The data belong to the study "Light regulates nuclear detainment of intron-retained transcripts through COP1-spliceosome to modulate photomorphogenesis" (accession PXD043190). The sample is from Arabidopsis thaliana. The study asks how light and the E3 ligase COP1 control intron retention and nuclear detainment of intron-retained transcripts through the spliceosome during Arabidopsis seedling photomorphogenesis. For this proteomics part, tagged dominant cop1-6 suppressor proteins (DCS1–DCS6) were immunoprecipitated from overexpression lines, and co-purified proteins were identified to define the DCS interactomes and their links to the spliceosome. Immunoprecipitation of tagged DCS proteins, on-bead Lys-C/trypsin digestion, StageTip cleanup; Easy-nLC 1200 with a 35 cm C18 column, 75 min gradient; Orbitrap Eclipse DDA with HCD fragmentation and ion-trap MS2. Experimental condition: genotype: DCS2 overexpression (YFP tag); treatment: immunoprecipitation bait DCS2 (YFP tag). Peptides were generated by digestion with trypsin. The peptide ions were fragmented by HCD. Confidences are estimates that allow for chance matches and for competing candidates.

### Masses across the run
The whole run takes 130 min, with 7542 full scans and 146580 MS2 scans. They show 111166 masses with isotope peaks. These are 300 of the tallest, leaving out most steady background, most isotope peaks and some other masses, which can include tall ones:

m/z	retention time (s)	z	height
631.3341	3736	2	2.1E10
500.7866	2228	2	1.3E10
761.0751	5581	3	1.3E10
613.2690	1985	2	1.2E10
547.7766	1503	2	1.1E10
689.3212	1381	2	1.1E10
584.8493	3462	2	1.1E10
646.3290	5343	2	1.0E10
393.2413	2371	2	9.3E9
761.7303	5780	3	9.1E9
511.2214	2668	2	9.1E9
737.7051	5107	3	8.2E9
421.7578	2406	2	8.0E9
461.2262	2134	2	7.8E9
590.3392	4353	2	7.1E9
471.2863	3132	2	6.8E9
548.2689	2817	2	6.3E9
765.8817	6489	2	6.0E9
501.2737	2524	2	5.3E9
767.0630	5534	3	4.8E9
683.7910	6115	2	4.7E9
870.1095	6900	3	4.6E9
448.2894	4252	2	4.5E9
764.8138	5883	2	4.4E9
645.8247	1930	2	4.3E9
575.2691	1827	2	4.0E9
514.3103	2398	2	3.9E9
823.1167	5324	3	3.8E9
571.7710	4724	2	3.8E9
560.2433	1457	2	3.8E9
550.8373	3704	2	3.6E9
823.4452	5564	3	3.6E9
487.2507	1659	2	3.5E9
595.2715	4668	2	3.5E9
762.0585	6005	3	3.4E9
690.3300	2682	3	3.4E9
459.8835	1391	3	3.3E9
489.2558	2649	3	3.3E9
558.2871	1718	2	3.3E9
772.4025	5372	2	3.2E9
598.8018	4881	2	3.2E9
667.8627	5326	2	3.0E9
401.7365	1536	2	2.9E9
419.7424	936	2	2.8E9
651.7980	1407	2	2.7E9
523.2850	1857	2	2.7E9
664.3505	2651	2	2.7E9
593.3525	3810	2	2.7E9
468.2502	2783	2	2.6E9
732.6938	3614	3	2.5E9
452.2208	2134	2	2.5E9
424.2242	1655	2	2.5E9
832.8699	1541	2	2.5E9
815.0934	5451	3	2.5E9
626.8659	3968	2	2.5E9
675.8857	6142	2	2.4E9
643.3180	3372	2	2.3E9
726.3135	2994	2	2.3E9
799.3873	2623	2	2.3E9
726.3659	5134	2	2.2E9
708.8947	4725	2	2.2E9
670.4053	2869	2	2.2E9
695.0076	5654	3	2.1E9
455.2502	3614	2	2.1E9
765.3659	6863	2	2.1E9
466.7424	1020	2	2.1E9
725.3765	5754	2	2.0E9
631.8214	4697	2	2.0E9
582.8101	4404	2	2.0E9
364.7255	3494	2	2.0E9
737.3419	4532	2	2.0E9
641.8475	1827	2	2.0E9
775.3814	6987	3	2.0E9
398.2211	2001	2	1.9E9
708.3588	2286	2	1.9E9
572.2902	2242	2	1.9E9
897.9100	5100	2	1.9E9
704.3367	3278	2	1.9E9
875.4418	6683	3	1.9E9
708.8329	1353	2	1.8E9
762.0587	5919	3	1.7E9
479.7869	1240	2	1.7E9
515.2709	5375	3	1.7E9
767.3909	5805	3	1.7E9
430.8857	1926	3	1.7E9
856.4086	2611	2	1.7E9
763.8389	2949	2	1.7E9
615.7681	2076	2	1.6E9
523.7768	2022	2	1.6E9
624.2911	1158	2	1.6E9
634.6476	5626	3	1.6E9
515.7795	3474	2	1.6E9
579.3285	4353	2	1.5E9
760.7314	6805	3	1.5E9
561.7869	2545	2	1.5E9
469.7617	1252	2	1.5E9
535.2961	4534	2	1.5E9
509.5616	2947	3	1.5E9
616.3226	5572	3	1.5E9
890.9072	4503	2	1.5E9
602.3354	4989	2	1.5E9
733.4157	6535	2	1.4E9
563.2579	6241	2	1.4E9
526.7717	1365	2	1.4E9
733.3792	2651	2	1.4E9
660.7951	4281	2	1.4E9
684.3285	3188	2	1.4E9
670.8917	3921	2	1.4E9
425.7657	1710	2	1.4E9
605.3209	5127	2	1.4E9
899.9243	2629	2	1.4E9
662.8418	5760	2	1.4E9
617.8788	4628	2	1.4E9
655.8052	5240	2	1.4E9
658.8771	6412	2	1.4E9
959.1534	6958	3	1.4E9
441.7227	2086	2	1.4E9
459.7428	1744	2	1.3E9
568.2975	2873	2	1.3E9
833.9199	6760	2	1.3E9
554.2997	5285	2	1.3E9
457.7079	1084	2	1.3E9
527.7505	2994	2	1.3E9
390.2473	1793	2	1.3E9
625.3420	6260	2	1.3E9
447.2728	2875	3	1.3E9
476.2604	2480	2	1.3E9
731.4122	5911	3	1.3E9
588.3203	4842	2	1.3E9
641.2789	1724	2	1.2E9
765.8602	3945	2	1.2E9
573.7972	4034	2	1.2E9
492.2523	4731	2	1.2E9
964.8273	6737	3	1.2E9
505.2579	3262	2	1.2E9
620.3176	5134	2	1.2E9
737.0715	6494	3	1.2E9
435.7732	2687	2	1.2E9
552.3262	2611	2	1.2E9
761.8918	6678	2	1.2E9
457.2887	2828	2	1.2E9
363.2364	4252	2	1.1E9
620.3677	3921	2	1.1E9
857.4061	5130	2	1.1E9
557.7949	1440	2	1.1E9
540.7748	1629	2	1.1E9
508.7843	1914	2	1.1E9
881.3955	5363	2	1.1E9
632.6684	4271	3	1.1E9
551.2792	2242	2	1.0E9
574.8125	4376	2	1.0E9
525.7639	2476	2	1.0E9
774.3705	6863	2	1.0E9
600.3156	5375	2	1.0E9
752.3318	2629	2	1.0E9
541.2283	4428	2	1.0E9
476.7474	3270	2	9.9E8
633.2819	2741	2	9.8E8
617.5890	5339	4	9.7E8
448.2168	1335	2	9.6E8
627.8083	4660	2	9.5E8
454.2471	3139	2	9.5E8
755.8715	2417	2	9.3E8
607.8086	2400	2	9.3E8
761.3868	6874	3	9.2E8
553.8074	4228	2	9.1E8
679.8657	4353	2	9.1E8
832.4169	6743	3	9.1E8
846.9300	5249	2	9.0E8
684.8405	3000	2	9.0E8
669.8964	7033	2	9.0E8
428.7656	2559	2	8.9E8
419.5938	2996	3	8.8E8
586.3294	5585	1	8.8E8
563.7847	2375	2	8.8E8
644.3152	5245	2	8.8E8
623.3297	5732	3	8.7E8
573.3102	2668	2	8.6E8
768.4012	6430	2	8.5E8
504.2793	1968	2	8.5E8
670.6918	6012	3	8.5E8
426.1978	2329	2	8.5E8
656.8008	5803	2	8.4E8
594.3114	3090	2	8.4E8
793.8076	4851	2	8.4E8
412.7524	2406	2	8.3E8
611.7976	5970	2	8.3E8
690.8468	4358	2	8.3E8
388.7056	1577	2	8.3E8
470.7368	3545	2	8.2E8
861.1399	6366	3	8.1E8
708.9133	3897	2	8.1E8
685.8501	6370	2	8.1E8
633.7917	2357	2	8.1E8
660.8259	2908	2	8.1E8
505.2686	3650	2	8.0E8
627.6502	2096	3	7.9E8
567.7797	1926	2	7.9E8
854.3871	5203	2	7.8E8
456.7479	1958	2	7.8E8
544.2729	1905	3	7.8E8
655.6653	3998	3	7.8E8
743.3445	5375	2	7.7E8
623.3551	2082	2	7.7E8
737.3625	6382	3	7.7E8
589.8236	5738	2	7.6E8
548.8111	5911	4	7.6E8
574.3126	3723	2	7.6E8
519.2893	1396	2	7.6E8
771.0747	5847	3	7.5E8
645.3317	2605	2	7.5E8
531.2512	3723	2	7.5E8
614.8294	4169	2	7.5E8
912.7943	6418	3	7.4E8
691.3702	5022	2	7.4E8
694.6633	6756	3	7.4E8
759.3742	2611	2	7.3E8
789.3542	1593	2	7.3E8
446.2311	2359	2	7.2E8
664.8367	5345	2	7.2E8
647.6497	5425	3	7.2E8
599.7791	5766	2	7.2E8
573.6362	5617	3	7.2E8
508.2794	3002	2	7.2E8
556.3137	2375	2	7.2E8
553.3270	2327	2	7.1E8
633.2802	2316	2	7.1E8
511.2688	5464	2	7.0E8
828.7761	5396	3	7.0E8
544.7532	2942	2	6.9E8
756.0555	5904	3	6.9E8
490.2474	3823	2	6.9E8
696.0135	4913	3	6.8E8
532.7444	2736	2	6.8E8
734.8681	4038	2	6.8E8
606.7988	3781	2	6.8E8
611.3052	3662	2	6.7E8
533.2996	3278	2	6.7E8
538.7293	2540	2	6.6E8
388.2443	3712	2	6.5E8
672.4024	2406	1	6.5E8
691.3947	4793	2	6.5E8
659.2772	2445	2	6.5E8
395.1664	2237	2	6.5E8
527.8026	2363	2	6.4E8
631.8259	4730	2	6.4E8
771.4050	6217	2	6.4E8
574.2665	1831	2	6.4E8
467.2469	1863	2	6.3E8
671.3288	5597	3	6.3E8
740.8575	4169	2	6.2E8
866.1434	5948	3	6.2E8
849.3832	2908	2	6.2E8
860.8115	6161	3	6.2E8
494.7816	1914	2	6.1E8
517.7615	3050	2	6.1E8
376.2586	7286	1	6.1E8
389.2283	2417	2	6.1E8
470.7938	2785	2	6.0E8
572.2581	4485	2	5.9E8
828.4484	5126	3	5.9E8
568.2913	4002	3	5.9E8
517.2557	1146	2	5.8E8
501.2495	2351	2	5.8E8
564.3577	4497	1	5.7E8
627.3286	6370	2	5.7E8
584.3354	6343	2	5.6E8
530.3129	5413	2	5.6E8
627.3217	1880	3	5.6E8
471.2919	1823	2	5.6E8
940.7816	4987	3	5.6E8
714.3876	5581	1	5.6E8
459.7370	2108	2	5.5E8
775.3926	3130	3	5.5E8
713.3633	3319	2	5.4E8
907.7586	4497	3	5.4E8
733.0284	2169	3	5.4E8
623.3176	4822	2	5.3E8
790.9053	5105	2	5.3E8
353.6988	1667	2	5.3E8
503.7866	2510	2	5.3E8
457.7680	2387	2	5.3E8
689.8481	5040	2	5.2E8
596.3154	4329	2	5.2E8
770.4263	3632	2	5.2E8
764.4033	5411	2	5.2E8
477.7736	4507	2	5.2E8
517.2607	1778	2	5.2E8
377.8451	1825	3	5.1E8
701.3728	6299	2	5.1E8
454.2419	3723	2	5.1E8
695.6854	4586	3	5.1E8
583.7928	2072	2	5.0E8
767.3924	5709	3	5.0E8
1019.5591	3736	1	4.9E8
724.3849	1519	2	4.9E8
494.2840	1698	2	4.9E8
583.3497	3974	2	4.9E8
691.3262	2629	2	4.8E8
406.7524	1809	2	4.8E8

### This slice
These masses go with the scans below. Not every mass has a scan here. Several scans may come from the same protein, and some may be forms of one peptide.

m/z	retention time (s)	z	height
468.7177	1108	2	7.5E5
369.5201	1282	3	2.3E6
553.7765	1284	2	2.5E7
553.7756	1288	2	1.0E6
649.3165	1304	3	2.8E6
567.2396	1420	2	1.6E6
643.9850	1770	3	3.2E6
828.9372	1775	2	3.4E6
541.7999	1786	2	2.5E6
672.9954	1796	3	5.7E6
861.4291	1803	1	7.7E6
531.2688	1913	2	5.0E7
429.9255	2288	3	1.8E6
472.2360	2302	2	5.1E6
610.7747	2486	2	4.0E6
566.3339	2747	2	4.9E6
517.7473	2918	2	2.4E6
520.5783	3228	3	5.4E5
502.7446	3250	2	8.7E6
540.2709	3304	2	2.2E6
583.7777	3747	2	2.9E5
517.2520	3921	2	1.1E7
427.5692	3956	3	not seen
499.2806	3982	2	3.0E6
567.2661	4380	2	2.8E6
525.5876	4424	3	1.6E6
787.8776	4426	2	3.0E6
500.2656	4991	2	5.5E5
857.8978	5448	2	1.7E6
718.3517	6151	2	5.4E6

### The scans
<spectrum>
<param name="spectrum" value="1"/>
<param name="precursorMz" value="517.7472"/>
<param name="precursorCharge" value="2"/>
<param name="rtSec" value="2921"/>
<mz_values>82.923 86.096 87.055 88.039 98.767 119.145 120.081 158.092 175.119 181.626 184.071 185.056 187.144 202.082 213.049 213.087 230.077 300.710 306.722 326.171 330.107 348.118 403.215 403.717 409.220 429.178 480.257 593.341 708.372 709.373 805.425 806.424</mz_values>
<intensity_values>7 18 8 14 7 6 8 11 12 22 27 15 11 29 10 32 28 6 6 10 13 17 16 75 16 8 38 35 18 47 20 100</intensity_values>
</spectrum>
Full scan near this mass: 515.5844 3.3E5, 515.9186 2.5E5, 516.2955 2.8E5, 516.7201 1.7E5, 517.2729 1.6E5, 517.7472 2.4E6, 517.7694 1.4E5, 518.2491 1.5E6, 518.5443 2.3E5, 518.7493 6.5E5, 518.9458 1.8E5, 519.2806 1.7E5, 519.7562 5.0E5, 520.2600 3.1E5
Explained peaks: y1 +R (175.119) | y3 +SF (409.220) | y4 +A (480.257) | y5 +L (593.341) | y6 +D (708.372) | y7 +P (805.425) | y7(2+) (403.215) | b2 +ND (230.077) | y1-17 (158.092) | b2-17 (213.049) | a1 (87.055) | a2 (202.082) | int. PDL (326.171) | imm. L/I (86.096) | imm. D (88.039) | imm. F (120.081)
Best candidate: NDPDLASFR 99%

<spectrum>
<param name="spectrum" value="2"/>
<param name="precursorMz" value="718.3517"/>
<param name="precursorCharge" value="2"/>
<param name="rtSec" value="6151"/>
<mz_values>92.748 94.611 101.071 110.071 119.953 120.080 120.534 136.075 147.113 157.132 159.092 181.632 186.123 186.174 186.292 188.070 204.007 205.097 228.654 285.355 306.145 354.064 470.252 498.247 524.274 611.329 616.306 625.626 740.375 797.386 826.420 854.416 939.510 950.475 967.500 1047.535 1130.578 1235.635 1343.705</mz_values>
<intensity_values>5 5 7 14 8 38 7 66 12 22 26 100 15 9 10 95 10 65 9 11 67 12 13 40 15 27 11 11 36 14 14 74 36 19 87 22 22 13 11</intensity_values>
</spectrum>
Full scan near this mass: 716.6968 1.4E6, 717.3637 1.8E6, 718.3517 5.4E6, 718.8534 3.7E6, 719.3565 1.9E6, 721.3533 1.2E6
Explained peaks: y1 +W (205.097) | y2 +T (306.145) | b4 (498.247) | b5 +L (611.329) | b6 +E (740.375) | b7 +G (797.386) | b8 +G (854.416) | b9 +I (967.500) | b11(2+) +YT (616.306) | b9-17 (950.475) | a2 (186.123) | a4 (470.252) | a8 (826.420) | a9 (939.510) | imm. H (110.071) | imm. F (120.080) | imm. Y (136.075) | imm. W (159.092)
Best candidate: NVFHLEGGIYTW 99%

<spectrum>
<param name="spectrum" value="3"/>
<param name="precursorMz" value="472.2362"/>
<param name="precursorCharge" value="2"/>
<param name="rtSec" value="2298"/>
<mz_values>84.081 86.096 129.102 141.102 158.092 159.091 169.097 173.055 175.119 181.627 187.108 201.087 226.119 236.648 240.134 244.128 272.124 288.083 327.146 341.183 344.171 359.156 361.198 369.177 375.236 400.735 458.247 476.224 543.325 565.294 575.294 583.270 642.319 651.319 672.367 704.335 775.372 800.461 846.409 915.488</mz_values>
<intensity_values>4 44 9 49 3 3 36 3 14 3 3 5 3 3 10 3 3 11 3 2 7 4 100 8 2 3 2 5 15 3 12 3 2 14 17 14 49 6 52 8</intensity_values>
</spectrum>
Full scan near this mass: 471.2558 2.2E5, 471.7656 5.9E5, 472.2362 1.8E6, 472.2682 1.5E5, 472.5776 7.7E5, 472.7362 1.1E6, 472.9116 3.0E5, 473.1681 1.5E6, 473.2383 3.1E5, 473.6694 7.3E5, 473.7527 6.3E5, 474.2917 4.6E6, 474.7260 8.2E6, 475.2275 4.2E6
Explained peaks: y1 +R (175.119) | y2 +W (361.198) | y3 +D (476.224) | y4 +V (575.294) | y5 +E (704.335) | y6 +A (775.372) | y7 +A (846.409) | b2 +PA (169.097) | b3 +A (240.134) | b4 +E (369.177) | b6 +VD (583.270) | y1-17 (158.092) | y2-17 (344.171) | a2 (141.102) | a4 (341.183) | int. AE (201.087) | int. AAE (272.124) | imm. W (159.091)
Best candidate: PAAEVDWR 99%

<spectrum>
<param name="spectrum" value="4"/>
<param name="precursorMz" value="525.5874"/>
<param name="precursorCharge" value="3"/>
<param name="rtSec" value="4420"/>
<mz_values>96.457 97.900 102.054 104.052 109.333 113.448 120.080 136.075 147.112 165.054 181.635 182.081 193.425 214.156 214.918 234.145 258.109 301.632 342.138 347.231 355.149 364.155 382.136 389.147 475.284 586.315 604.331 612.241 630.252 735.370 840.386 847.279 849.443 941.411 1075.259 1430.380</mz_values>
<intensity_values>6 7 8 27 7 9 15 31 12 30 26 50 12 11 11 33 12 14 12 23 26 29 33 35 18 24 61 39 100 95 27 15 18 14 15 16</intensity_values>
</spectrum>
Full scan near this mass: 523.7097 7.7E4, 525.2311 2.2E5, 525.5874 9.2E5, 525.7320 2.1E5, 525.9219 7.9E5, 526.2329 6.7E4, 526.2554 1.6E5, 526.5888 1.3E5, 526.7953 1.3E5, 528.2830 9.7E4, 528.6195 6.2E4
Explained peaks: y1 +K (147.112) | y2 +S (234.145) | y3 +I (347.231) | y4 +Q (475.284) | y5 +E (604.331) | y6 +M (735.370) | b3 +DEH (382.136) | b5 +FT (630.252) | b6(2+) +P (364.155) | b7 +L (840.386) | y5-18 (586.315) | b5-18 (612.241) | b6-18(2+) (355.149) | int. EQ (258.109) | int. MEQ (389.147) | imm. E (102.054) | imm. M (104.052) | imm. F (120.080)
Best candidate: DEHFTPLMEQISK 99%

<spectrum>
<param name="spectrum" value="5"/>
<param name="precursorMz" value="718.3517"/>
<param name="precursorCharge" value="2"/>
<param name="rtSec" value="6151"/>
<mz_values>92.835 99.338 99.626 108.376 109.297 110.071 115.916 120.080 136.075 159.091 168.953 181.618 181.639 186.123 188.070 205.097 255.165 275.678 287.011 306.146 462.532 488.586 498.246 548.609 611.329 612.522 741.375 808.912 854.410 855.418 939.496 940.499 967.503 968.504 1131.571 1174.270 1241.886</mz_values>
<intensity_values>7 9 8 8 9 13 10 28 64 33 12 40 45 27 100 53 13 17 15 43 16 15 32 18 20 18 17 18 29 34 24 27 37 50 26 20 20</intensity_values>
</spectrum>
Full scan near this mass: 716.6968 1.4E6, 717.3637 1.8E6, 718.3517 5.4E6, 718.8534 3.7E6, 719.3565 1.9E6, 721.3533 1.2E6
The same precursor as scan 2 and at about the same time. Recurring here: that scan's b4, b5, b8, b9, y1 and y2.
Explained peaks: y1 +W (205.097) | y2 +T (306.146) | b4 (498.246) | b5 +L (611.329) | b8 +EGG (854.410) | b9 +I (967.503) | a2 (186.123) | imm. H (110.071) | imm. F (120.080) | imm. Y (136.075) | imm. W (159.091)
Best candidate: NVFHLEGGIYTW 99%

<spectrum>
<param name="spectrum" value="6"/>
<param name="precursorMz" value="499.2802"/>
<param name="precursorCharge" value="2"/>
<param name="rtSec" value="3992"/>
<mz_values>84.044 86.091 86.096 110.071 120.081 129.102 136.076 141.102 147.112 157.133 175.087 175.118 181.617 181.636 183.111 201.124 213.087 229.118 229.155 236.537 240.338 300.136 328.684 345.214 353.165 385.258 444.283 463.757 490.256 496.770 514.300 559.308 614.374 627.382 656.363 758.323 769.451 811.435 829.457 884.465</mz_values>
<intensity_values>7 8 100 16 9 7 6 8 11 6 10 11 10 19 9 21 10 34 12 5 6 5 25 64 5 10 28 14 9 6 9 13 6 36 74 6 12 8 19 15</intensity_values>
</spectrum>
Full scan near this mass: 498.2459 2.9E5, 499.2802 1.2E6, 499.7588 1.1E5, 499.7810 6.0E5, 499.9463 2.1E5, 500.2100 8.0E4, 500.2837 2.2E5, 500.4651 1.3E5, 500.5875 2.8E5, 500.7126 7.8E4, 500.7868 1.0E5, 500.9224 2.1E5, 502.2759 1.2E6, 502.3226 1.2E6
Explained peaks: y1 +K (147.112) | y3 +PT (345.214) | y4 +V (444.283) | y5 +D (559.308) | y6 +P (656.363) | y6(2+) (328.684) | y7 +L (769.451) | y8 +D (884.465) | b2 +LD (229.118) | y1-18 (129.102) | a2 (201.124) | int. PD (213.087) | imm. L/I (86.096)
Best candidate: LDLPDVPTK 99%

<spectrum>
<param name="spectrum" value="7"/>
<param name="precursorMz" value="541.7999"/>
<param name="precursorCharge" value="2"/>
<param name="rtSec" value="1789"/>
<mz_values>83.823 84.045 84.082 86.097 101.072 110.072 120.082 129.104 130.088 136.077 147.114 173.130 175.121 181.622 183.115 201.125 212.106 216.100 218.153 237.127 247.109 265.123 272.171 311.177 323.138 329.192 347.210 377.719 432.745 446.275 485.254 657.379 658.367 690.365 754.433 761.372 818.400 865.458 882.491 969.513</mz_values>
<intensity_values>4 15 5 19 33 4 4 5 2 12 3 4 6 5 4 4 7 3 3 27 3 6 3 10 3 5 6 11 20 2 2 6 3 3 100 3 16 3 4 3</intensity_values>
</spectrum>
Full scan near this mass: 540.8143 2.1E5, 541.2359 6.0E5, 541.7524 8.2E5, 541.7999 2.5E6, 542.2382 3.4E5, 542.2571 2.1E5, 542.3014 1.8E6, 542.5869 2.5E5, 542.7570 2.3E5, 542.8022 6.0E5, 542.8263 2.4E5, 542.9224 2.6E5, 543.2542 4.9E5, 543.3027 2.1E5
Explained peaks: y1 +R (175.121) | y3 +TA (347.210) | y4 +V (446.275) | y5(2+) +P (272.171) | y6 +N (657.379) | y6(2+) (329.192) | y7 +P (754.433) | y7(2+) (377.719) | y8 +Q (882.491) | y9 +S (969.513) | b2 +LS (201.125) | y8-17 (865.458) | y8-18(2+) (432.745) | b2-18 (183.115) | b3-18 (311.177) | a2 (173.130) | int. PN (212.106) | int. SQ (216.100) | imm. Q-17 (84.045) | imm. L/I (86.097) | imm. Q (101.072)
Best candidate: LSQPNPVTAR 99%

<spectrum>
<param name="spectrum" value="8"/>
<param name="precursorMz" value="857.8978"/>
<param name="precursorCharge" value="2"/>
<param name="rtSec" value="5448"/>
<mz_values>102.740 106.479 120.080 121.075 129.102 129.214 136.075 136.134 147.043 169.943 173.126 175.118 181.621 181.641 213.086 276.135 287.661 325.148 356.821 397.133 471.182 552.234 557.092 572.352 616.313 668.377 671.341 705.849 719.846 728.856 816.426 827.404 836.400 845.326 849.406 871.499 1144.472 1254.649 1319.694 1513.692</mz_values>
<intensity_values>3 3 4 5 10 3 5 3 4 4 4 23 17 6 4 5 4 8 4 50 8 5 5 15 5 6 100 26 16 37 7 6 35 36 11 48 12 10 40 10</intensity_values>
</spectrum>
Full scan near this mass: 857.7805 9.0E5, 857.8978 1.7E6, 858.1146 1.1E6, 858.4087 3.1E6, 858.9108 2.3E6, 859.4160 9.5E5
Explained peaks: none made
Best candidate: unknown

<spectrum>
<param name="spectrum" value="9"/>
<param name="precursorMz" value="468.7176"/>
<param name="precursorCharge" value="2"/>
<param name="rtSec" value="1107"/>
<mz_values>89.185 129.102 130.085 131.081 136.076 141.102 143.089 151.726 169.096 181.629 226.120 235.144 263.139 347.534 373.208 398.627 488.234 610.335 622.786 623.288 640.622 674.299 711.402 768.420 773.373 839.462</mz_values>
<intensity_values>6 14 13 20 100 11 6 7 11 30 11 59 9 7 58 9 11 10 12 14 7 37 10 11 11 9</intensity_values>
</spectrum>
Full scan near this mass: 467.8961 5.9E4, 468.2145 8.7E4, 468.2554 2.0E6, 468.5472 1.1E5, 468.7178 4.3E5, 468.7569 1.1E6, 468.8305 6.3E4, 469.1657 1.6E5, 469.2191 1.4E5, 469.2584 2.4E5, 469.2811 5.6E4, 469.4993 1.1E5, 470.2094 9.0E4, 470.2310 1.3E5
Explained peaks: y3 +PEK (373.208) | y4 +D (488.234) | y6 +AD (674.299) | y7 +V (773.373) | b2 +YV (263.139) | y1-18 (129.102) | y1-17 (130.085) | a2 (235.144) | imm. Y (136.076)
Best candidate: YVADDPEK 98%

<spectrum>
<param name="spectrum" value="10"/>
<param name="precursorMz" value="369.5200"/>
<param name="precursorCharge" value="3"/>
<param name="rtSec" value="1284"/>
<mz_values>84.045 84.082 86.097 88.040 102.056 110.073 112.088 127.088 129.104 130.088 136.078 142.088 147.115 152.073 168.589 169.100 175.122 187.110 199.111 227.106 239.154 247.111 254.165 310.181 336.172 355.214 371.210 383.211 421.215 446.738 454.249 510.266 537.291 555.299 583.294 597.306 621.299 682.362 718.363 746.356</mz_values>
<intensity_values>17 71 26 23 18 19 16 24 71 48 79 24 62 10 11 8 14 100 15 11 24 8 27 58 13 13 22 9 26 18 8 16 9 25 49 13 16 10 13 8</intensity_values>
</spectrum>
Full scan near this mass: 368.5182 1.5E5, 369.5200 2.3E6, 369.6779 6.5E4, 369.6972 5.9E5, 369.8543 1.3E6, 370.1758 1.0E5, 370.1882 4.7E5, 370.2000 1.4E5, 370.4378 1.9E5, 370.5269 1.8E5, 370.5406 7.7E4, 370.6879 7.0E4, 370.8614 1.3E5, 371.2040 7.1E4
Explained peaks: y1 +K (147.115) | y2 +Y (310.181) | y4 +AE (510.266) | y7(2+) +RPE (446.738) | b3 +DVR (371.210) | b5 +PE (597.306) | y1-18 (129.104) | y1-17 (130.088) | y3-18 (421.215) | y5-18 (621.299) | a1 (88.040) | a2 (187.110) | int. PE-28 (199.111) | int. PE (227.106) | int. RP (254.165) | int. RPE (383.211) | int. RPEA (454.249) | imm. E-18 (84.045) | imm. K-17 (84.082) | imm. E (102.056) | imm. R-17 (112.088) | imm. Y (136.078)
Best candidate: DVRPEAEYK 99%

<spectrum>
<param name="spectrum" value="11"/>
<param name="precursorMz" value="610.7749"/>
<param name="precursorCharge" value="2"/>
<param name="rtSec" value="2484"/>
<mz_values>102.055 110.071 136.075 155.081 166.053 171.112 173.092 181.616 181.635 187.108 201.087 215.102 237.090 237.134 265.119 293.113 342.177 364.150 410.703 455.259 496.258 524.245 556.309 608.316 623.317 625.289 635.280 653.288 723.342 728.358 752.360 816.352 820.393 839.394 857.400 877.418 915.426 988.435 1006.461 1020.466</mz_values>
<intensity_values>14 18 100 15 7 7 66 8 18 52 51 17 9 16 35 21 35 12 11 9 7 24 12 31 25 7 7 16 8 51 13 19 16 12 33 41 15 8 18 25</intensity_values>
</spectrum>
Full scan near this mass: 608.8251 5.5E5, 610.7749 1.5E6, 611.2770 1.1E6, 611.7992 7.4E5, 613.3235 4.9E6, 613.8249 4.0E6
Explained peaks: y3 +HVS (342.177) | y4 +L (455.259) | y5 +T (556.309) | y7 +GD (728.358) | y8 +E (857.400) | y9 +Y (1020.466) | b2 +AE (201.087) | b3 +Y (364.150) | y2-18 (187.108) | y8-18 (839.394) | a2 (173.092) | int. HV (237.134) | int. EY-28 (265.119) | int. EY (293.113) | imm. E (102.055) | imm. H (110.071) | imm. Y (136.075)
Best candidate: AEYEGDTLHVS 99%

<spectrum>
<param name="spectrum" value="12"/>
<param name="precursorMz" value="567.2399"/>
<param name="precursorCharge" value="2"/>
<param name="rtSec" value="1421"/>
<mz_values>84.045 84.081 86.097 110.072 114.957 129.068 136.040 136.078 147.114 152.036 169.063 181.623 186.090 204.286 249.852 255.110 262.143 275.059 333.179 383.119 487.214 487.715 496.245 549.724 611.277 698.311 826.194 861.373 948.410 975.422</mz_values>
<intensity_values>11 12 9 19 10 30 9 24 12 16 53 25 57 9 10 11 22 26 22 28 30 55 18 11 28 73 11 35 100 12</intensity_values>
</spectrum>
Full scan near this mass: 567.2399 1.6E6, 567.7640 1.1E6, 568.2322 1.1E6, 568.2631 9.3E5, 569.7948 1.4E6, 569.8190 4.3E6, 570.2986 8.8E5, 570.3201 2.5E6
Explained peaks: y1 +K (147.114) | y2 +D (262.143) | y3 +A (333.179) | y4 +Y (496.245) | y5 +D (611.277) | y6 +S (698.311) | y7 +Y (861.373) | y8 +S (948.410) | b2 +GQ (186.090) | b2-17 (169.063) | b3-18 (255.110) | imm. Q-17 (84.045) | imm. K-17 (84.081) | imm. Y (136.078)
Best candidate: GQSYSDYADK 99%

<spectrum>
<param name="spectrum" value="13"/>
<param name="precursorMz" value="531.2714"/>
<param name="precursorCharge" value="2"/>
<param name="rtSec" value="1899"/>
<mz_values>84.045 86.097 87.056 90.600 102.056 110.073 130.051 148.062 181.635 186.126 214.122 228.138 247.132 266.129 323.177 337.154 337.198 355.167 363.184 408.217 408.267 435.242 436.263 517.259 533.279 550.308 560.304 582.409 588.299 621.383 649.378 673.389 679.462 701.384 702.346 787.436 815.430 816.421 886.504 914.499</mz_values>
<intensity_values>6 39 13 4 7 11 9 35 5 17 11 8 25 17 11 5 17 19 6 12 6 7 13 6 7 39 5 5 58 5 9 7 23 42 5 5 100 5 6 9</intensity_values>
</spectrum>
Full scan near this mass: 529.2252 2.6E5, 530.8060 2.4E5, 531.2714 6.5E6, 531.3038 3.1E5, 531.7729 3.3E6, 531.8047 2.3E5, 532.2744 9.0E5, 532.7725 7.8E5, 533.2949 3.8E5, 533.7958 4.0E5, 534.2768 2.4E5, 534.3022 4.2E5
Explained peaks: y1 +E (148.062) | y2 +V (247.132) | b3 +AGH (266.129) | b4 +P (363.184) | b6 +PG (517.259) | b7 +A (588.299) | b8 +I (701.384) | b9 +N (815.430) | b9(2+) (408.217) | b10 +V (914.499) | y1-18 (130.051) | a7 (560.304) | a8 (673.389) | a9 (787.436) | a10 (886.504) | int. NV-28 (186.126) | int. NV (214.122) | int. IN (228.138) | int. PPGA (323.177) | int. PPGAI (436.263) | int. PPGAIN (550.308) | imm. E-18 (84.045) | imm. L/I (86.097) | imm. N (87.056) | imm. E (102.056) | imm. H (110.073)
Best candidate: AGHPPGAINVE 99%

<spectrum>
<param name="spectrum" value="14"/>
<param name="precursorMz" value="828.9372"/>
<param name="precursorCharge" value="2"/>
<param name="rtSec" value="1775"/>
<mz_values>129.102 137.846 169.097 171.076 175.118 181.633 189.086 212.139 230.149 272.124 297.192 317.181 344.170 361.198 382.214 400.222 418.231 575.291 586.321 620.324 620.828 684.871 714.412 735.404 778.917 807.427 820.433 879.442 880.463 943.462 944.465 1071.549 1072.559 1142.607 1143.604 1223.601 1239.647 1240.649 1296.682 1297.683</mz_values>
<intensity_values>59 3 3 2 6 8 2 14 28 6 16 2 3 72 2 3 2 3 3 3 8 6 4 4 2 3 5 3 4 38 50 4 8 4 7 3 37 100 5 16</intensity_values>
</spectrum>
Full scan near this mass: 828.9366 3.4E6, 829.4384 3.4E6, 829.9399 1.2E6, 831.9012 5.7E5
Compared with scan 3, this peptide measures about 713.40 Da heavier. Shared peaks include scan 3's y1, y2 and y4. Shifted by that mass: that scan's b6 to 1296.682 (b13 here).
Explained peaks: y1 +R (175.118) | y2 +W (361.198) | y4 +VD (575.291) | y8 (943.462) | y9 +K (1071.549) | y10 +A (1142.607) | y11 +P (1239.647) | y11(2+) (620.324) | b2 +TS (189.086) | b4 +TK (418.231) | b6 +PA (586.321) | b7 +K (714.412) | b13 (1296.682) | y2-17 (344.170) | b2-18 (171.076) | b3-18 (272.124) | b4-18 (400.222) | prec-17(2+) (820.433) | int. KPA (297.192) | int. STK (317.181)
Best candidate: TSTKPAKPAAEVDWR 99%

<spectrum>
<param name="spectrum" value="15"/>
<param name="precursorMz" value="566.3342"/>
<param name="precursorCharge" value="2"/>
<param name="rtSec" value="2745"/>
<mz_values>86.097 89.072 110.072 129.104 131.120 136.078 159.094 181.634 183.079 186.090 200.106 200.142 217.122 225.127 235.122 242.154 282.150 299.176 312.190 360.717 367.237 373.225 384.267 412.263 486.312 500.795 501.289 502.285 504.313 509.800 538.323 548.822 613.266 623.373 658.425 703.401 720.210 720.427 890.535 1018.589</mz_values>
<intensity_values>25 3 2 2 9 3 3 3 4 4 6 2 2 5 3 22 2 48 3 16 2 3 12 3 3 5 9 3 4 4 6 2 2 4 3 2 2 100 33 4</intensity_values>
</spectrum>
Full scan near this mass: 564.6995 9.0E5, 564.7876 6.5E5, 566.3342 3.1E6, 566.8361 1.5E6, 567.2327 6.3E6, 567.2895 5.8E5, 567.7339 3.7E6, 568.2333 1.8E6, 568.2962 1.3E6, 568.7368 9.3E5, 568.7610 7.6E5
Explained peaks: y2 +PT (217.122) | y3 +R (373.225) | y4 +L (486.312) | y5 +H (623.373) | y5(2+) (312.190) | y6 +P (720.427) | y6(2+) (360.717) | y8 +GI (890.535) | y9 +Q (1018.589) | y9(2+) (509.800) | b2 +IQ (242.154) | b3 +G (299.176) | b4 +I (412.263) | y6-17 (703.401) | y9-18(2+) (500.795) | y9-17(2+) (501.289) | b2-17 (225.127) | b3-17 (282.150) | a4 (384.267) | int. QG (186.090) | int. PH (235.122) | int. PHLR (504.313) | imm. L/I (86.097) | imm. H (110.072)
Best candidate: IQGIPHLRPT 99%

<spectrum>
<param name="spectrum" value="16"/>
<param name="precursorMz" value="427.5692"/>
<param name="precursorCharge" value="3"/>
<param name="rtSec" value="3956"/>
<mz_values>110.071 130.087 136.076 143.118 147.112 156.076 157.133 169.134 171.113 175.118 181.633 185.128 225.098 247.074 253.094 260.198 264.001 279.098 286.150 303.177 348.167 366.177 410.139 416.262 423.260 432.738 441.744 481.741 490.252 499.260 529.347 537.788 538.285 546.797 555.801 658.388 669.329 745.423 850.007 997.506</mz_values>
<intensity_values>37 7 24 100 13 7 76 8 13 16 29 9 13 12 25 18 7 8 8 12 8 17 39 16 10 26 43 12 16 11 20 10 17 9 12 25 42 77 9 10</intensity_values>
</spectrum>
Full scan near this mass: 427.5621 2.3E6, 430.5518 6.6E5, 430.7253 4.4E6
Explained peaks: y1 +R (175.118) | y2 +Q (303.177) | y3 +L (416.262) | y4 +L (529.347) | y5 +E (658.388) | y6 +S (745.423) | y7(2+) +H (441.744) | y8 +D (997.506) | y8(2+) (499.260) | y9(2+) +L (555.801) | b2 +GL (171.113) | y2-17 (286.150) | y7-18(2+) (432.738) | y8-18(2+) (490.252) | y9-18(2+) (546.797) | a2 (143.118) | int. HS (225.098) | int. DH (253.094) | int. LDH (366.177) | imm. H (110.071)
Best candidate: GLLDHSELLQR 99%

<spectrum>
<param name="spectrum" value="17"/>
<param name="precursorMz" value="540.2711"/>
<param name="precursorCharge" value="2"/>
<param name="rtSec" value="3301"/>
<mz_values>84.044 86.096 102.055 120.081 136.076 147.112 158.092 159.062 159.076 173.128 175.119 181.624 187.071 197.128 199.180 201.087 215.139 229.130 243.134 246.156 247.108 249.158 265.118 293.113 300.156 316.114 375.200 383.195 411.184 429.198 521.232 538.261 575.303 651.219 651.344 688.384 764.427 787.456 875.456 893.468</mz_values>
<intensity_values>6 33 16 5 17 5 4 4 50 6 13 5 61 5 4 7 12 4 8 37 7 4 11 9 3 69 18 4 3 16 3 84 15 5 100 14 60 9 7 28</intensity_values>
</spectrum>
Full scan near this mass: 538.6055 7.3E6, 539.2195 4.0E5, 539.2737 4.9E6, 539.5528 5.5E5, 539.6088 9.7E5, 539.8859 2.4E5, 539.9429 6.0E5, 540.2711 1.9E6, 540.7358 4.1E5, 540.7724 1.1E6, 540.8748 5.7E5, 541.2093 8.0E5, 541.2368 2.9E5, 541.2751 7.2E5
Explained peaks: y1 +R (175.119) | y2 +A (246.156) | y3 +E (375.200) | y4 +Y (538.261) | y5 +L (651.344) | y6 +L (764.427) | y7 +E (893.468) | b2 +DA (187.071) | b3 +E (316.114) | b4 +L (429.198) | y1-17 (158.092) | y2-17 (229.130) | y4-17 (521.232) | y7-18 (875.456) | b4-18 (411.184) | a2 (159.076) | int. AE (201.087) | int. EL-28 (215.139) | int. EL (243.134) | int. YE-28 (265.118) | int. YE (293.113) | imm. E-18 (84.044) | imm. L/I (86.096) | imm. E (102.055) | imm. Y (136.076)
Best candidate: DAELLYEAR 99%

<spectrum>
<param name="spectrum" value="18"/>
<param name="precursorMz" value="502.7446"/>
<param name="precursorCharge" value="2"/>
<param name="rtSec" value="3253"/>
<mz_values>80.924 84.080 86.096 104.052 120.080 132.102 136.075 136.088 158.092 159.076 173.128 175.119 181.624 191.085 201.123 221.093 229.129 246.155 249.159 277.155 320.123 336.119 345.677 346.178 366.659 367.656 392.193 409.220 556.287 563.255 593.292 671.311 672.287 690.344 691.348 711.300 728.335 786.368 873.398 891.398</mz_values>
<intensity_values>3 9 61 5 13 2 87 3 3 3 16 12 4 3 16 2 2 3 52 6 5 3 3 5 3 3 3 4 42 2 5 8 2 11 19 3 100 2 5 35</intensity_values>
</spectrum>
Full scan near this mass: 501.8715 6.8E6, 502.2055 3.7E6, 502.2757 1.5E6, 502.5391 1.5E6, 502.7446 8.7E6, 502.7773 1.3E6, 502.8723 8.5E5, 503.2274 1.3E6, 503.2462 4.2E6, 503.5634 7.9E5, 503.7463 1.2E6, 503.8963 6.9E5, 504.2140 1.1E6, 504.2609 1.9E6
Explained peaks: y1 +R (175.119) | y2 +A (246.155) | y3 +Y (409.220) | y4 +F (556.287) | y5 +D (671.311) | y6 +G (728.335) | y7 +Y (891.398) | b2 +LY (277.155) | y1-17 (158.092) | y2-17 (229.129) | y3-17 (392.193) | a2 (249.159) | int. YG (221.093) | int. GDF (320.123) | int. YGD (336.119) | imm. L/I (86.096) | imm. F (120.080) | imm. Y (136.075)
Best candidate: LYGDFYAR 99%

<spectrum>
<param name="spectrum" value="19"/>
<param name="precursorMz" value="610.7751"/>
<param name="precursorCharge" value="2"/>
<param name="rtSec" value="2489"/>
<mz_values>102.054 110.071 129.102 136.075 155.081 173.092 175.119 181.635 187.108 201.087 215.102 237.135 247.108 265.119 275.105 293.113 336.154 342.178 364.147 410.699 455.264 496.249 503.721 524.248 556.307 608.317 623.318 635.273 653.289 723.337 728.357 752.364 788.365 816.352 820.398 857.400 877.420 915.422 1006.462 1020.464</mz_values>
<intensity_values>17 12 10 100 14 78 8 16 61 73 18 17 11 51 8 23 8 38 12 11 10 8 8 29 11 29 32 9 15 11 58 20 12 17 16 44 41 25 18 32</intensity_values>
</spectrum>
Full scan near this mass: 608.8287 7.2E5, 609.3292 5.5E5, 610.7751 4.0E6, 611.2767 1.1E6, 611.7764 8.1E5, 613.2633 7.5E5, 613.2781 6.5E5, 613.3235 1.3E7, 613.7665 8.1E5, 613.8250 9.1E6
The same precursor as scan 11 and at about the same time. The peaks in common include that scan's b2, b3, y3, y4, y5, y7, y8 and y9.
Explained peaks: y3 +HVS (342.178) | y4 +L (455.264) | y5 +T (556.307) | y7 +GD (728.357) | y8 +E (857.400) | y9 +Y (1020.464) | b2 +AE (201.087) | b3 +Y (364.147) | y2-18 (187.108) | a2 (173.092) | a3 (336.154) | int. HV (237.135) | int. EY-28 (265.119) | int. EY-18 (275.105) | int. EY (293.113) | imm. E (102.054) | imm. H (110.071) | imm. Y (136.075)
Best candidate: AEYEGDTLHVS 99%

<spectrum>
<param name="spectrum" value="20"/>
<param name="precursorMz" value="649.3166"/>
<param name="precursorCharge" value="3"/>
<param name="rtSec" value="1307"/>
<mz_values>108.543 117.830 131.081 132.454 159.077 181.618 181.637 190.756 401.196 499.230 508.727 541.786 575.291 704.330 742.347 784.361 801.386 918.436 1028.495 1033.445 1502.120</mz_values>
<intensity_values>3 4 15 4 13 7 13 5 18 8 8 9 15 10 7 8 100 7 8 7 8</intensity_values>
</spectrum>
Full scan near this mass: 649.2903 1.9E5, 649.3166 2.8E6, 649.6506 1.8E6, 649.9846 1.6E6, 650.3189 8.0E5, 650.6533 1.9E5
Explained peaks: y5 (575.291) | y6 +E (704.330) | y7 +P (801.386) | y7(2+) (401.196) | b2 +SA (159.077) | b9 (918.436) | y7-17 (784.361) | a2 (131.081)
Best candidate: SAGTM[+15.9949]KPTQNLPEGQQSR 90%

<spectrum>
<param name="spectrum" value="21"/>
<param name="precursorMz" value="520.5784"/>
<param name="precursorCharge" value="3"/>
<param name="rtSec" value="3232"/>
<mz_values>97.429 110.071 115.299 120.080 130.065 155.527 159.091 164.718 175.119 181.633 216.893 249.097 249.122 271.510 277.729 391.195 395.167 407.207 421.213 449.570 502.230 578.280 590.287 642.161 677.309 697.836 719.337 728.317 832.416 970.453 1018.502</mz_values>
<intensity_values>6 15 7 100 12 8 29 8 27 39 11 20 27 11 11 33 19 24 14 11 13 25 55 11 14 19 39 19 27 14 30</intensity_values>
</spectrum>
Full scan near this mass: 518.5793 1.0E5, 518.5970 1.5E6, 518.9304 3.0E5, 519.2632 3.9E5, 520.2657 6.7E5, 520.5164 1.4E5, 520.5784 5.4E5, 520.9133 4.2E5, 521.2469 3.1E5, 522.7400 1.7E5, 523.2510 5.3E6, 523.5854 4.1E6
Explained peaks: y1 +R (175.119) | y3 +TD (391.195) | y5 +AQ (590.287) | y6 +E (719.337) | y7 +L (832.416) | y8 +W (1018.502) | y9(2+) +H (578.280) | b5 (728.317) | b7 +LE (970.453) | y4-17 (502.230) | y11-18(2+) (697.836) | a2 (249.122) | int. EQH (395.167) | imm. H (110.071) | imm. F (120.080) | imm. W (159.091)
Best candidate: FEQHWLEAQTDR 99%

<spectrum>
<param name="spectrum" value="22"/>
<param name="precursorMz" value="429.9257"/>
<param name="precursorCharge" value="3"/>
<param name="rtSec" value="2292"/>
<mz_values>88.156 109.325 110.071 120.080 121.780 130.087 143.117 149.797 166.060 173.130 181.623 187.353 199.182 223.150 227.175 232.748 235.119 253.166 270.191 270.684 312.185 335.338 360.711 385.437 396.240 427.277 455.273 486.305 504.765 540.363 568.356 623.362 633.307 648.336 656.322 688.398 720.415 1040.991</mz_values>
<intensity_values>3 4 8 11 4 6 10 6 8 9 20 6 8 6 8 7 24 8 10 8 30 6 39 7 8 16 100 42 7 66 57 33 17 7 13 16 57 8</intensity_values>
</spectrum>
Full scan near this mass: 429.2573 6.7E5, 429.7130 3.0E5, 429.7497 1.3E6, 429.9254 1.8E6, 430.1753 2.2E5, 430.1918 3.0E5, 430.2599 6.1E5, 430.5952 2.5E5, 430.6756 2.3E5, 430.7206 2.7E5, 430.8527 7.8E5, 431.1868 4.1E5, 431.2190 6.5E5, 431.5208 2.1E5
Relative to scan 15, the neutral mass is about 156.10 Da heavier. Shared peaks include that scan's y4, y5, y5(2+), y6 and y6(2+). Shifted by that mass: that scan's b3 to 455.273 (b4 here), b4 to 568.356 (b5 here).
Explained peaks: y4 (486.305) | y5 +H (623.362) | y5(2+) (312.185) | y6 +P (720.415) | y6(2+) (360.711) | b2 +RI (270.191) | b4 +QG (455.273) | b5 +I (568.356) | b2-17 (253.166) | a4 (427.277) | a5 (540.363) | int. PH (235.119) | imm. H (110.071)
Best candidate: RIQGIPHLRPT 99%

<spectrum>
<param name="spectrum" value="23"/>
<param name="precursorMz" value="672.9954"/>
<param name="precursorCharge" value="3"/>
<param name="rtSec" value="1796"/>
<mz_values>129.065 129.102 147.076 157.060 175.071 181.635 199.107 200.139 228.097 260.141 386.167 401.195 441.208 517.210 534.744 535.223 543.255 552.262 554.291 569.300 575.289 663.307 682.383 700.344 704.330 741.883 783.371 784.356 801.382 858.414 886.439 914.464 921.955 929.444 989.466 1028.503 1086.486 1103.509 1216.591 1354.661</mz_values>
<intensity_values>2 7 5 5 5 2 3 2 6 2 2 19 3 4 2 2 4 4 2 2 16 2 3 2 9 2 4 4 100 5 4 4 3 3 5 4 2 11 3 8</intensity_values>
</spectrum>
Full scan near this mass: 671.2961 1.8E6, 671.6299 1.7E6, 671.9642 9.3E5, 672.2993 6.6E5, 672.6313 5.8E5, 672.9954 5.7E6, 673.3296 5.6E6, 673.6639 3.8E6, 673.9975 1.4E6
Relative to scan 20, the neutral mass is about 71.04 Da heavier. Recurring here: scan 20's y5, y6, y7 and y7(2+). Moved by the same mass: that scan's b9 to 989.466 (b10 here).
Explained peaks: y5 (575.289) | y6 +E (704.330) | y7 +P (801.382) | y7(2+) (401.195) | y8 +L (914.464) | y9 +N (1028.503) | y12 +PTQ (1354.661) | y13(2+) +K (741.883) | y16(2+) +GTM (886.439) | y17(2+) +A (921.955) | b2 +SS (175.071) | b6 (535.223) | b7 +K (663.307) | b10 +PTQ (989.466) | b11 +N (1103.509) | b11(2+) (552.262) | b12 +L (1216.591) | y7-18 (783.371) | y7-17 (784.356) | b2-18 (157.060) | b3-18 (228.097) | b5-18 (386.167) | b6-18 (517.210) | b11-17 (1086.486) | b11-18(2+) (543.255) | a2 (147.076) | int. AG (129.065) | int. PT (199.107) | int. MK (260.141) | int. PTQN (441.208) | int. PTQNL (554.291)
Best candidate: SSAGTMKPTQNLPEGQQSR 99%

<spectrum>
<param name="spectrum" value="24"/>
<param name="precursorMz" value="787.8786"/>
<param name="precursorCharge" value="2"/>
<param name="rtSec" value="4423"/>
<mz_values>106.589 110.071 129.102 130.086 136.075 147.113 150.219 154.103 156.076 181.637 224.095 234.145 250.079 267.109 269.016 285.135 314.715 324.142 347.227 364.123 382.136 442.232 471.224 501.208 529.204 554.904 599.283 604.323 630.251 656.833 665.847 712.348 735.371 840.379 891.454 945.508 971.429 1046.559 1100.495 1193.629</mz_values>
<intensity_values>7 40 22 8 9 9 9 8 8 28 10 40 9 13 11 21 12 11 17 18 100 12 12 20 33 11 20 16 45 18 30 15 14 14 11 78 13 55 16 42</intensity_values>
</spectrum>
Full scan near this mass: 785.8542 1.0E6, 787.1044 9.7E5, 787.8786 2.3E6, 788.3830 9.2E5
The same neutral mass as scan 4, in a different charge state and at about the same time. The peaks in common include that scan's b3, b5, b7, y1, y2, y3, y5 and y6.
Explained peaks: y1 +K (147.113) | y2 +S (234.145) | y3 +I (347.227) | y5 +EQ (604.323) | y6 +M (735.371) | y8 +PL (945.508) | y9 +T (1046.559) | y10 +F (1193.629) | y11(2+) +H (665.847) | b3 +DEH (382.136) | b4 +F (529.204) | b5 +T (630.251) | b7 +PL (840.379) | b8 +M (971.429) | y1-18 (129.102) | y1-17 (130.086) | y11-18(2+) (656.833) | b3-18 (364.123) | a4 (501.208) | int. EH (267.109) | int. HF (285.135) | int. PLME (471.224) | int. PLMEQ (599.283) | imm. H (110.071)
Best candidate: DEHFTPLMEQISK 99%

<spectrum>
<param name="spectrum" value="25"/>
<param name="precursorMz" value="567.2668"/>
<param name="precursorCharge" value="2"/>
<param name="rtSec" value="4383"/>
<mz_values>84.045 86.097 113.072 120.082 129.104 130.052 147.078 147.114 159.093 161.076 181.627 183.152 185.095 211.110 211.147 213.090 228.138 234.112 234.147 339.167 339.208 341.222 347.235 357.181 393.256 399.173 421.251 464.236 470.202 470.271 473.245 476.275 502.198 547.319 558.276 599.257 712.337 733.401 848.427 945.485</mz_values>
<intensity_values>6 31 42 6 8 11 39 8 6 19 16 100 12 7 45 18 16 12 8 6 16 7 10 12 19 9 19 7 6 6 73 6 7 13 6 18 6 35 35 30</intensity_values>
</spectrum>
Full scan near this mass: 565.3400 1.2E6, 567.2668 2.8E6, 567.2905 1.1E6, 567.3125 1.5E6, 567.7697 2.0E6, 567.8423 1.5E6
Explained peaks: y1 +K (147.114) | y2 +S (234.147) | y3 +I (347.235) | y4 +E (476.275) | y5 +A (547.319) | y6 +W (733.401) | y7 +D (848.427) | y8 +P (945.485) | y8(2+) (473.245) | y1-18 (129.104) | y8-18(2+) (464.236) | a2 (161.076) | prec-18(2+) (558.276) | int. PDW (399.173) | int. DWAE (502.198) | int. PDWAE (599.257) | int. PDWAEI (712.337) | imm. E-18 (84.045) | imm. L/I (86.097) | imm. W (159.093)
Best candidate: GMPDWAEISK 99%

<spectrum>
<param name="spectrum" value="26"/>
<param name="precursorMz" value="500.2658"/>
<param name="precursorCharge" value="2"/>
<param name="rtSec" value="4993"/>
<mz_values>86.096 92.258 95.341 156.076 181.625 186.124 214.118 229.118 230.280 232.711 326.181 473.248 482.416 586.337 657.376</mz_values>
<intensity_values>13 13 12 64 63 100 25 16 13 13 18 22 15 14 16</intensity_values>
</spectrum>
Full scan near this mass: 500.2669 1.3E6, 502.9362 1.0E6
Explained peaks: y1 +H (156.076) | y3 +GI (326.181) | y4 +F (473.248) | y5 +I (586.337) | y6 +A (657.376) | b2 +NV (214.118) | a2 (186.124) | int. VE (229.118) | imm. L/I (86.096)
Best candidate: NVEAIFGIH 99%

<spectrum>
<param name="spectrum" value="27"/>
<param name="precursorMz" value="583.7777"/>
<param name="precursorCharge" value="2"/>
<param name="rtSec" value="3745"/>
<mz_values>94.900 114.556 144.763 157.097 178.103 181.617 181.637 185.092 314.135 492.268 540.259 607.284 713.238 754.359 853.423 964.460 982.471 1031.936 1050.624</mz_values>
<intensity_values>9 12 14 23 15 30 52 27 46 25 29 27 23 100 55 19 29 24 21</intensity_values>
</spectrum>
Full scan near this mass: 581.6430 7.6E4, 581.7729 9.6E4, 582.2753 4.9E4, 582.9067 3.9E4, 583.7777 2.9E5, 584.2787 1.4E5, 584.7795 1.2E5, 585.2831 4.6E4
Explained peaks: y4 (492.268) | y5 +D (607.284) | y6 +F (754.359) | y7 +V (853.423) | y8 +E (982.471) | y9(2+) +P (540.259) | b2 +SP (185.092) | b3 +E (314.135) | y8-18 (964.460) | a2 (157.097)
Best candidate: SPEVFDSMVR 99%

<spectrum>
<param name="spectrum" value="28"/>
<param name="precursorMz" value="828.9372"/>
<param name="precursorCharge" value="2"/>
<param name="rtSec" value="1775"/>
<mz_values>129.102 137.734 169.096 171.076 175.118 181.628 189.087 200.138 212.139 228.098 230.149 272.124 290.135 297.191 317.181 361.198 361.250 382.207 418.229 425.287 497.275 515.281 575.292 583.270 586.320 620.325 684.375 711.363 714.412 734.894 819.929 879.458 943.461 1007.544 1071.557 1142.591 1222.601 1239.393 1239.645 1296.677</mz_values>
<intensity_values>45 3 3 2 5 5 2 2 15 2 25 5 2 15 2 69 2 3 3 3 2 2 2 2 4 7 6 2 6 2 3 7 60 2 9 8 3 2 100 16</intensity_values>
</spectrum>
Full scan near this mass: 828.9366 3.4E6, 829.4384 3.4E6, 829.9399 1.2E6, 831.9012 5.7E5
Same precursor as scan 14 and at about the same time. Recurring here: scan 14's y1, y2, y4, y8, y9, y10, y11 and y11(2+).
Explained peaks: y1 +R (175.118) | y2 +W (361.198) | y4 +VD (575.292) | y8 (943.461) | y9 +K (1071.557) | y10 +A (1142.591) | y11 +P (1239.645) | y11(2+) (620.325) | y12(2+) +K (684.375) | y13(2+) +T (734.894) | b2 +TS (189.087) | b3 +T (290.135) | b4 +K (418.229) | b5 +P (515.281) | b6 +A (586.320) | b7 +K (714.412) | b13 (1296.677) | b2-18 (171.076) | b3-18 (272.124) | b5-18 (497.275) | prec-18(2+) (819.929) | int. PA (169.096) | int. AK (200.138) | int. TK-18 (212.139) | int. TK (230.149) | int. KPA (297.191) | int. STK (317.181) | int. KPAK (425.287) | int. PAAEVD (583.270)
Best candidate: TSTKPAKPAAEVDWR 99%

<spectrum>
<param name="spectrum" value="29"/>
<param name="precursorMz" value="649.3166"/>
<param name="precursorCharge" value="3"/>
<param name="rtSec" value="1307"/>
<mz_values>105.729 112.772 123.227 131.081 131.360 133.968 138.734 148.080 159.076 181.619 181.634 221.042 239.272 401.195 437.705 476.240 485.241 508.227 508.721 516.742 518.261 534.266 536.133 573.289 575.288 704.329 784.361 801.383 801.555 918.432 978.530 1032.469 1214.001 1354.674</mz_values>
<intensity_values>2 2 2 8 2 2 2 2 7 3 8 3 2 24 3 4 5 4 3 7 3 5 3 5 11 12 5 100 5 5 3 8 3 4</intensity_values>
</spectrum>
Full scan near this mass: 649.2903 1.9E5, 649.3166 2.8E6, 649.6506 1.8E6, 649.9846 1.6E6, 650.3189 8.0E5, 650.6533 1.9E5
Same precursor as scan 20 and at about the same time. Shared peaks include that scan's b2, b9, y5, y6, y7 and y7(2+).
Explained peaks: y5 (575.288) | y6 +E (704.329) | y7 +P (801.383) | y7(2+) (401.195) | y12 (1354.674) | b2 +SA (159.076) | b9 (918.432) | b10 +N (1032.469) | b10(2+) (516.742) | b11(2+) +L (573.289) | y7-17 (784.361) | b10-17(2+) (508.227) | a2 (131.081)
Best candidate: SAGTM[+15.9949]KPTQNLPEGQQSR 90%

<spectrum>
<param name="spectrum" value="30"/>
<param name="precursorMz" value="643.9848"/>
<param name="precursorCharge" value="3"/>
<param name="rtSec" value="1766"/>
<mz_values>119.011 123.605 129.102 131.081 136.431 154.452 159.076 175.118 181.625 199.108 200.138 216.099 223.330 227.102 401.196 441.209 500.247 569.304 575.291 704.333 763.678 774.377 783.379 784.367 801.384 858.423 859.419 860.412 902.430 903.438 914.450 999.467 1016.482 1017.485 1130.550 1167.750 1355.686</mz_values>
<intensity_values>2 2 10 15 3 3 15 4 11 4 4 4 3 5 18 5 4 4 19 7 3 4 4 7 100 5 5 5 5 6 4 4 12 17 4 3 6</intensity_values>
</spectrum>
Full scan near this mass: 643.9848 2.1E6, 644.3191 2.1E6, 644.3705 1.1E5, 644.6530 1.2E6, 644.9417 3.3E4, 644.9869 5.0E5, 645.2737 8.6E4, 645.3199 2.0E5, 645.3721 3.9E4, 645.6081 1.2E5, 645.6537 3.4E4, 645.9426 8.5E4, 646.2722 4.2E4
Against scan 20, the neutral mass is about 16.00 Da lighter. Recurring here: scan 20's b2, y5, y6, y7 and y7(2+). Moved by the same mass: scan 20's b9 to 902.430.
Explained peaks: y1 +R (175.118) | y5 (575.291) | y6 +E (704.333) | y7 +P (801.384) | y7(2+) (401.196) | b2 +SA (159.076) | b3 +G (216.099) | b8 (774.377) | b9 +Q (902.430) | b10 +N (1016.482) | y7-18 (783.379) | y7-17 (784.367) | b10-17 (999.467) | a2 (131.081) | int. PT (199.108) | int. PE (227.102) | int. PTQN (441.209) | b9 isotope (903.438)
Best candidate: SAGTMKPTQNLPEGQQSR 99%

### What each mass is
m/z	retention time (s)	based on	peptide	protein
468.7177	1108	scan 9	YVADDPEK	ACX2
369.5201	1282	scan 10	DVRPEAEYK	At4g27700
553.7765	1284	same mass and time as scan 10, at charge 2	DVRPEAEYK	At4g27700
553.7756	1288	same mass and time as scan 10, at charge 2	DVRPEAEYK	At4g27700
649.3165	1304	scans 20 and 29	SAGTM[+15.9949]KPTQNLPEGQQSR	At4g27700
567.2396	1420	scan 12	GQSYSDYADK	Protein-S-isoprenylcysteine O-methyltransferase (A0A654GCF4)
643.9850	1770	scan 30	SAGTMKPTQNLPEGQQSR	At4g27700
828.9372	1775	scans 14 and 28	TSTKPAKPAAEVDWR	At4g27700
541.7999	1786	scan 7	LSQPNPVTAR	ACX2
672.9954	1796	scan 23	SSAGTMKPTQNLPEGQQSR	At4g27700
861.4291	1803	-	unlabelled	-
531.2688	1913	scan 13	AGHPPGAINVE	At4g27700
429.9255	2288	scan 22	RIQGIPHLRPT	RPL34B
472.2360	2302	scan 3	PAAEVDWR	At4g27700
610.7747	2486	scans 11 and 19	AEYEGDTLHVS	At3g07680
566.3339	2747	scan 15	IQGIPHLRPT	RPL34B
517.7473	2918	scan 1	NDPDLASFR	LPA1
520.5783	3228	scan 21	FEQHWLEAQTDR	At3g07680
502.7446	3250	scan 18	LYGDFYAR	Protein-S-isoprenylcysteine O-methyltransferase (A0A654GCF4)
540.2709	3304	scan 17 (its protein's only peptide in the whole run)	DAELLYEAR	GATA-type transcription activator N-terminal domain-containing protein (A0A384KZA2) (rests on one peptide)
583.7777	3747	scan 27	SPEVFDSMVR	ILL1
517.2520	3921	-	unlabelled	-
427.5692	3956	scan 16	GLLDHSELLQR	DHQS
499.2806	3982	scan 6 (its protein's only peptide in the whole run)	LDLPDVPTK	VPS20.1 (rests on one peptide)
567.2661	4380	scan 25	GMPDWAEISK	LPA1
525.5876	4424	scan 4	DEHFTPLMEQISK	At3g07680
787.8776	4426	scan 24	DEHFTPLMEQISK	At3g07680
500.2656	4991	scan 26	NVEAIFGIH	ILL1 (or a close relative)
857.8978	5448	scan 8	unlabelled	-
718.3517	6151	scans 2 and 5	NVFHLEGGIYTW	At4g27700

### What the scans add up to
- Scans 1 and 25: 2 peptides of Protein LOW PSII ACCUMULATION 1, chloroplastic (LPA1, Q9SRY4). These scans cover residues 151-159 and 430-439 of its 453 residues.
- Scans 2, 3, 5, 10, 13, 14, 20, 23, 28, 29 and 30: 7 peptides of Rhodanese-like domain-containing protein 14, chloroplastic (At4g27700, Q94A65). These scans cover residues 49-63, 95-114, 167-185 and 200-211 of its 224 residues.
- Scans 4, 11, 19, 21 and 24: 3 peptides of Transmembrane emp24 domain-containing protein p24beta2 (At3g07680, Q9S7M9). These scans cover residues 36-46, 128-140 and 150-161 of its 208 residues.
- Scans 7 and 9: 2 peptides of Acyl-coenzyme A oxidase 2, peroxisomal (ACX2, O65201). These scans cover residues 121-128 and 517-526 of its 692 residues.
- Scans 12 and 18: 2 peptides of Protein-S-isoprenylcysteine O-methyltransferase (At5g59500, A0A654GCF4). These scans cover residues 230-237 and 377-386 of its 396 residues.
- Scans 15 and 22: 2 peptides of Large ribosomal subunit protein eL34y (RPL34B, Q9FE65). These scans cover residues 50-60 of its 119 residues.
- Scans 26 and 27: 2 peptides of IAA-amino acid hydrolase ILR1-like 1 (ILL1, P54969). These scans cover residues 43-52 and 188-196 of its 438 residues. 1 of the peptides could also come from a close relative.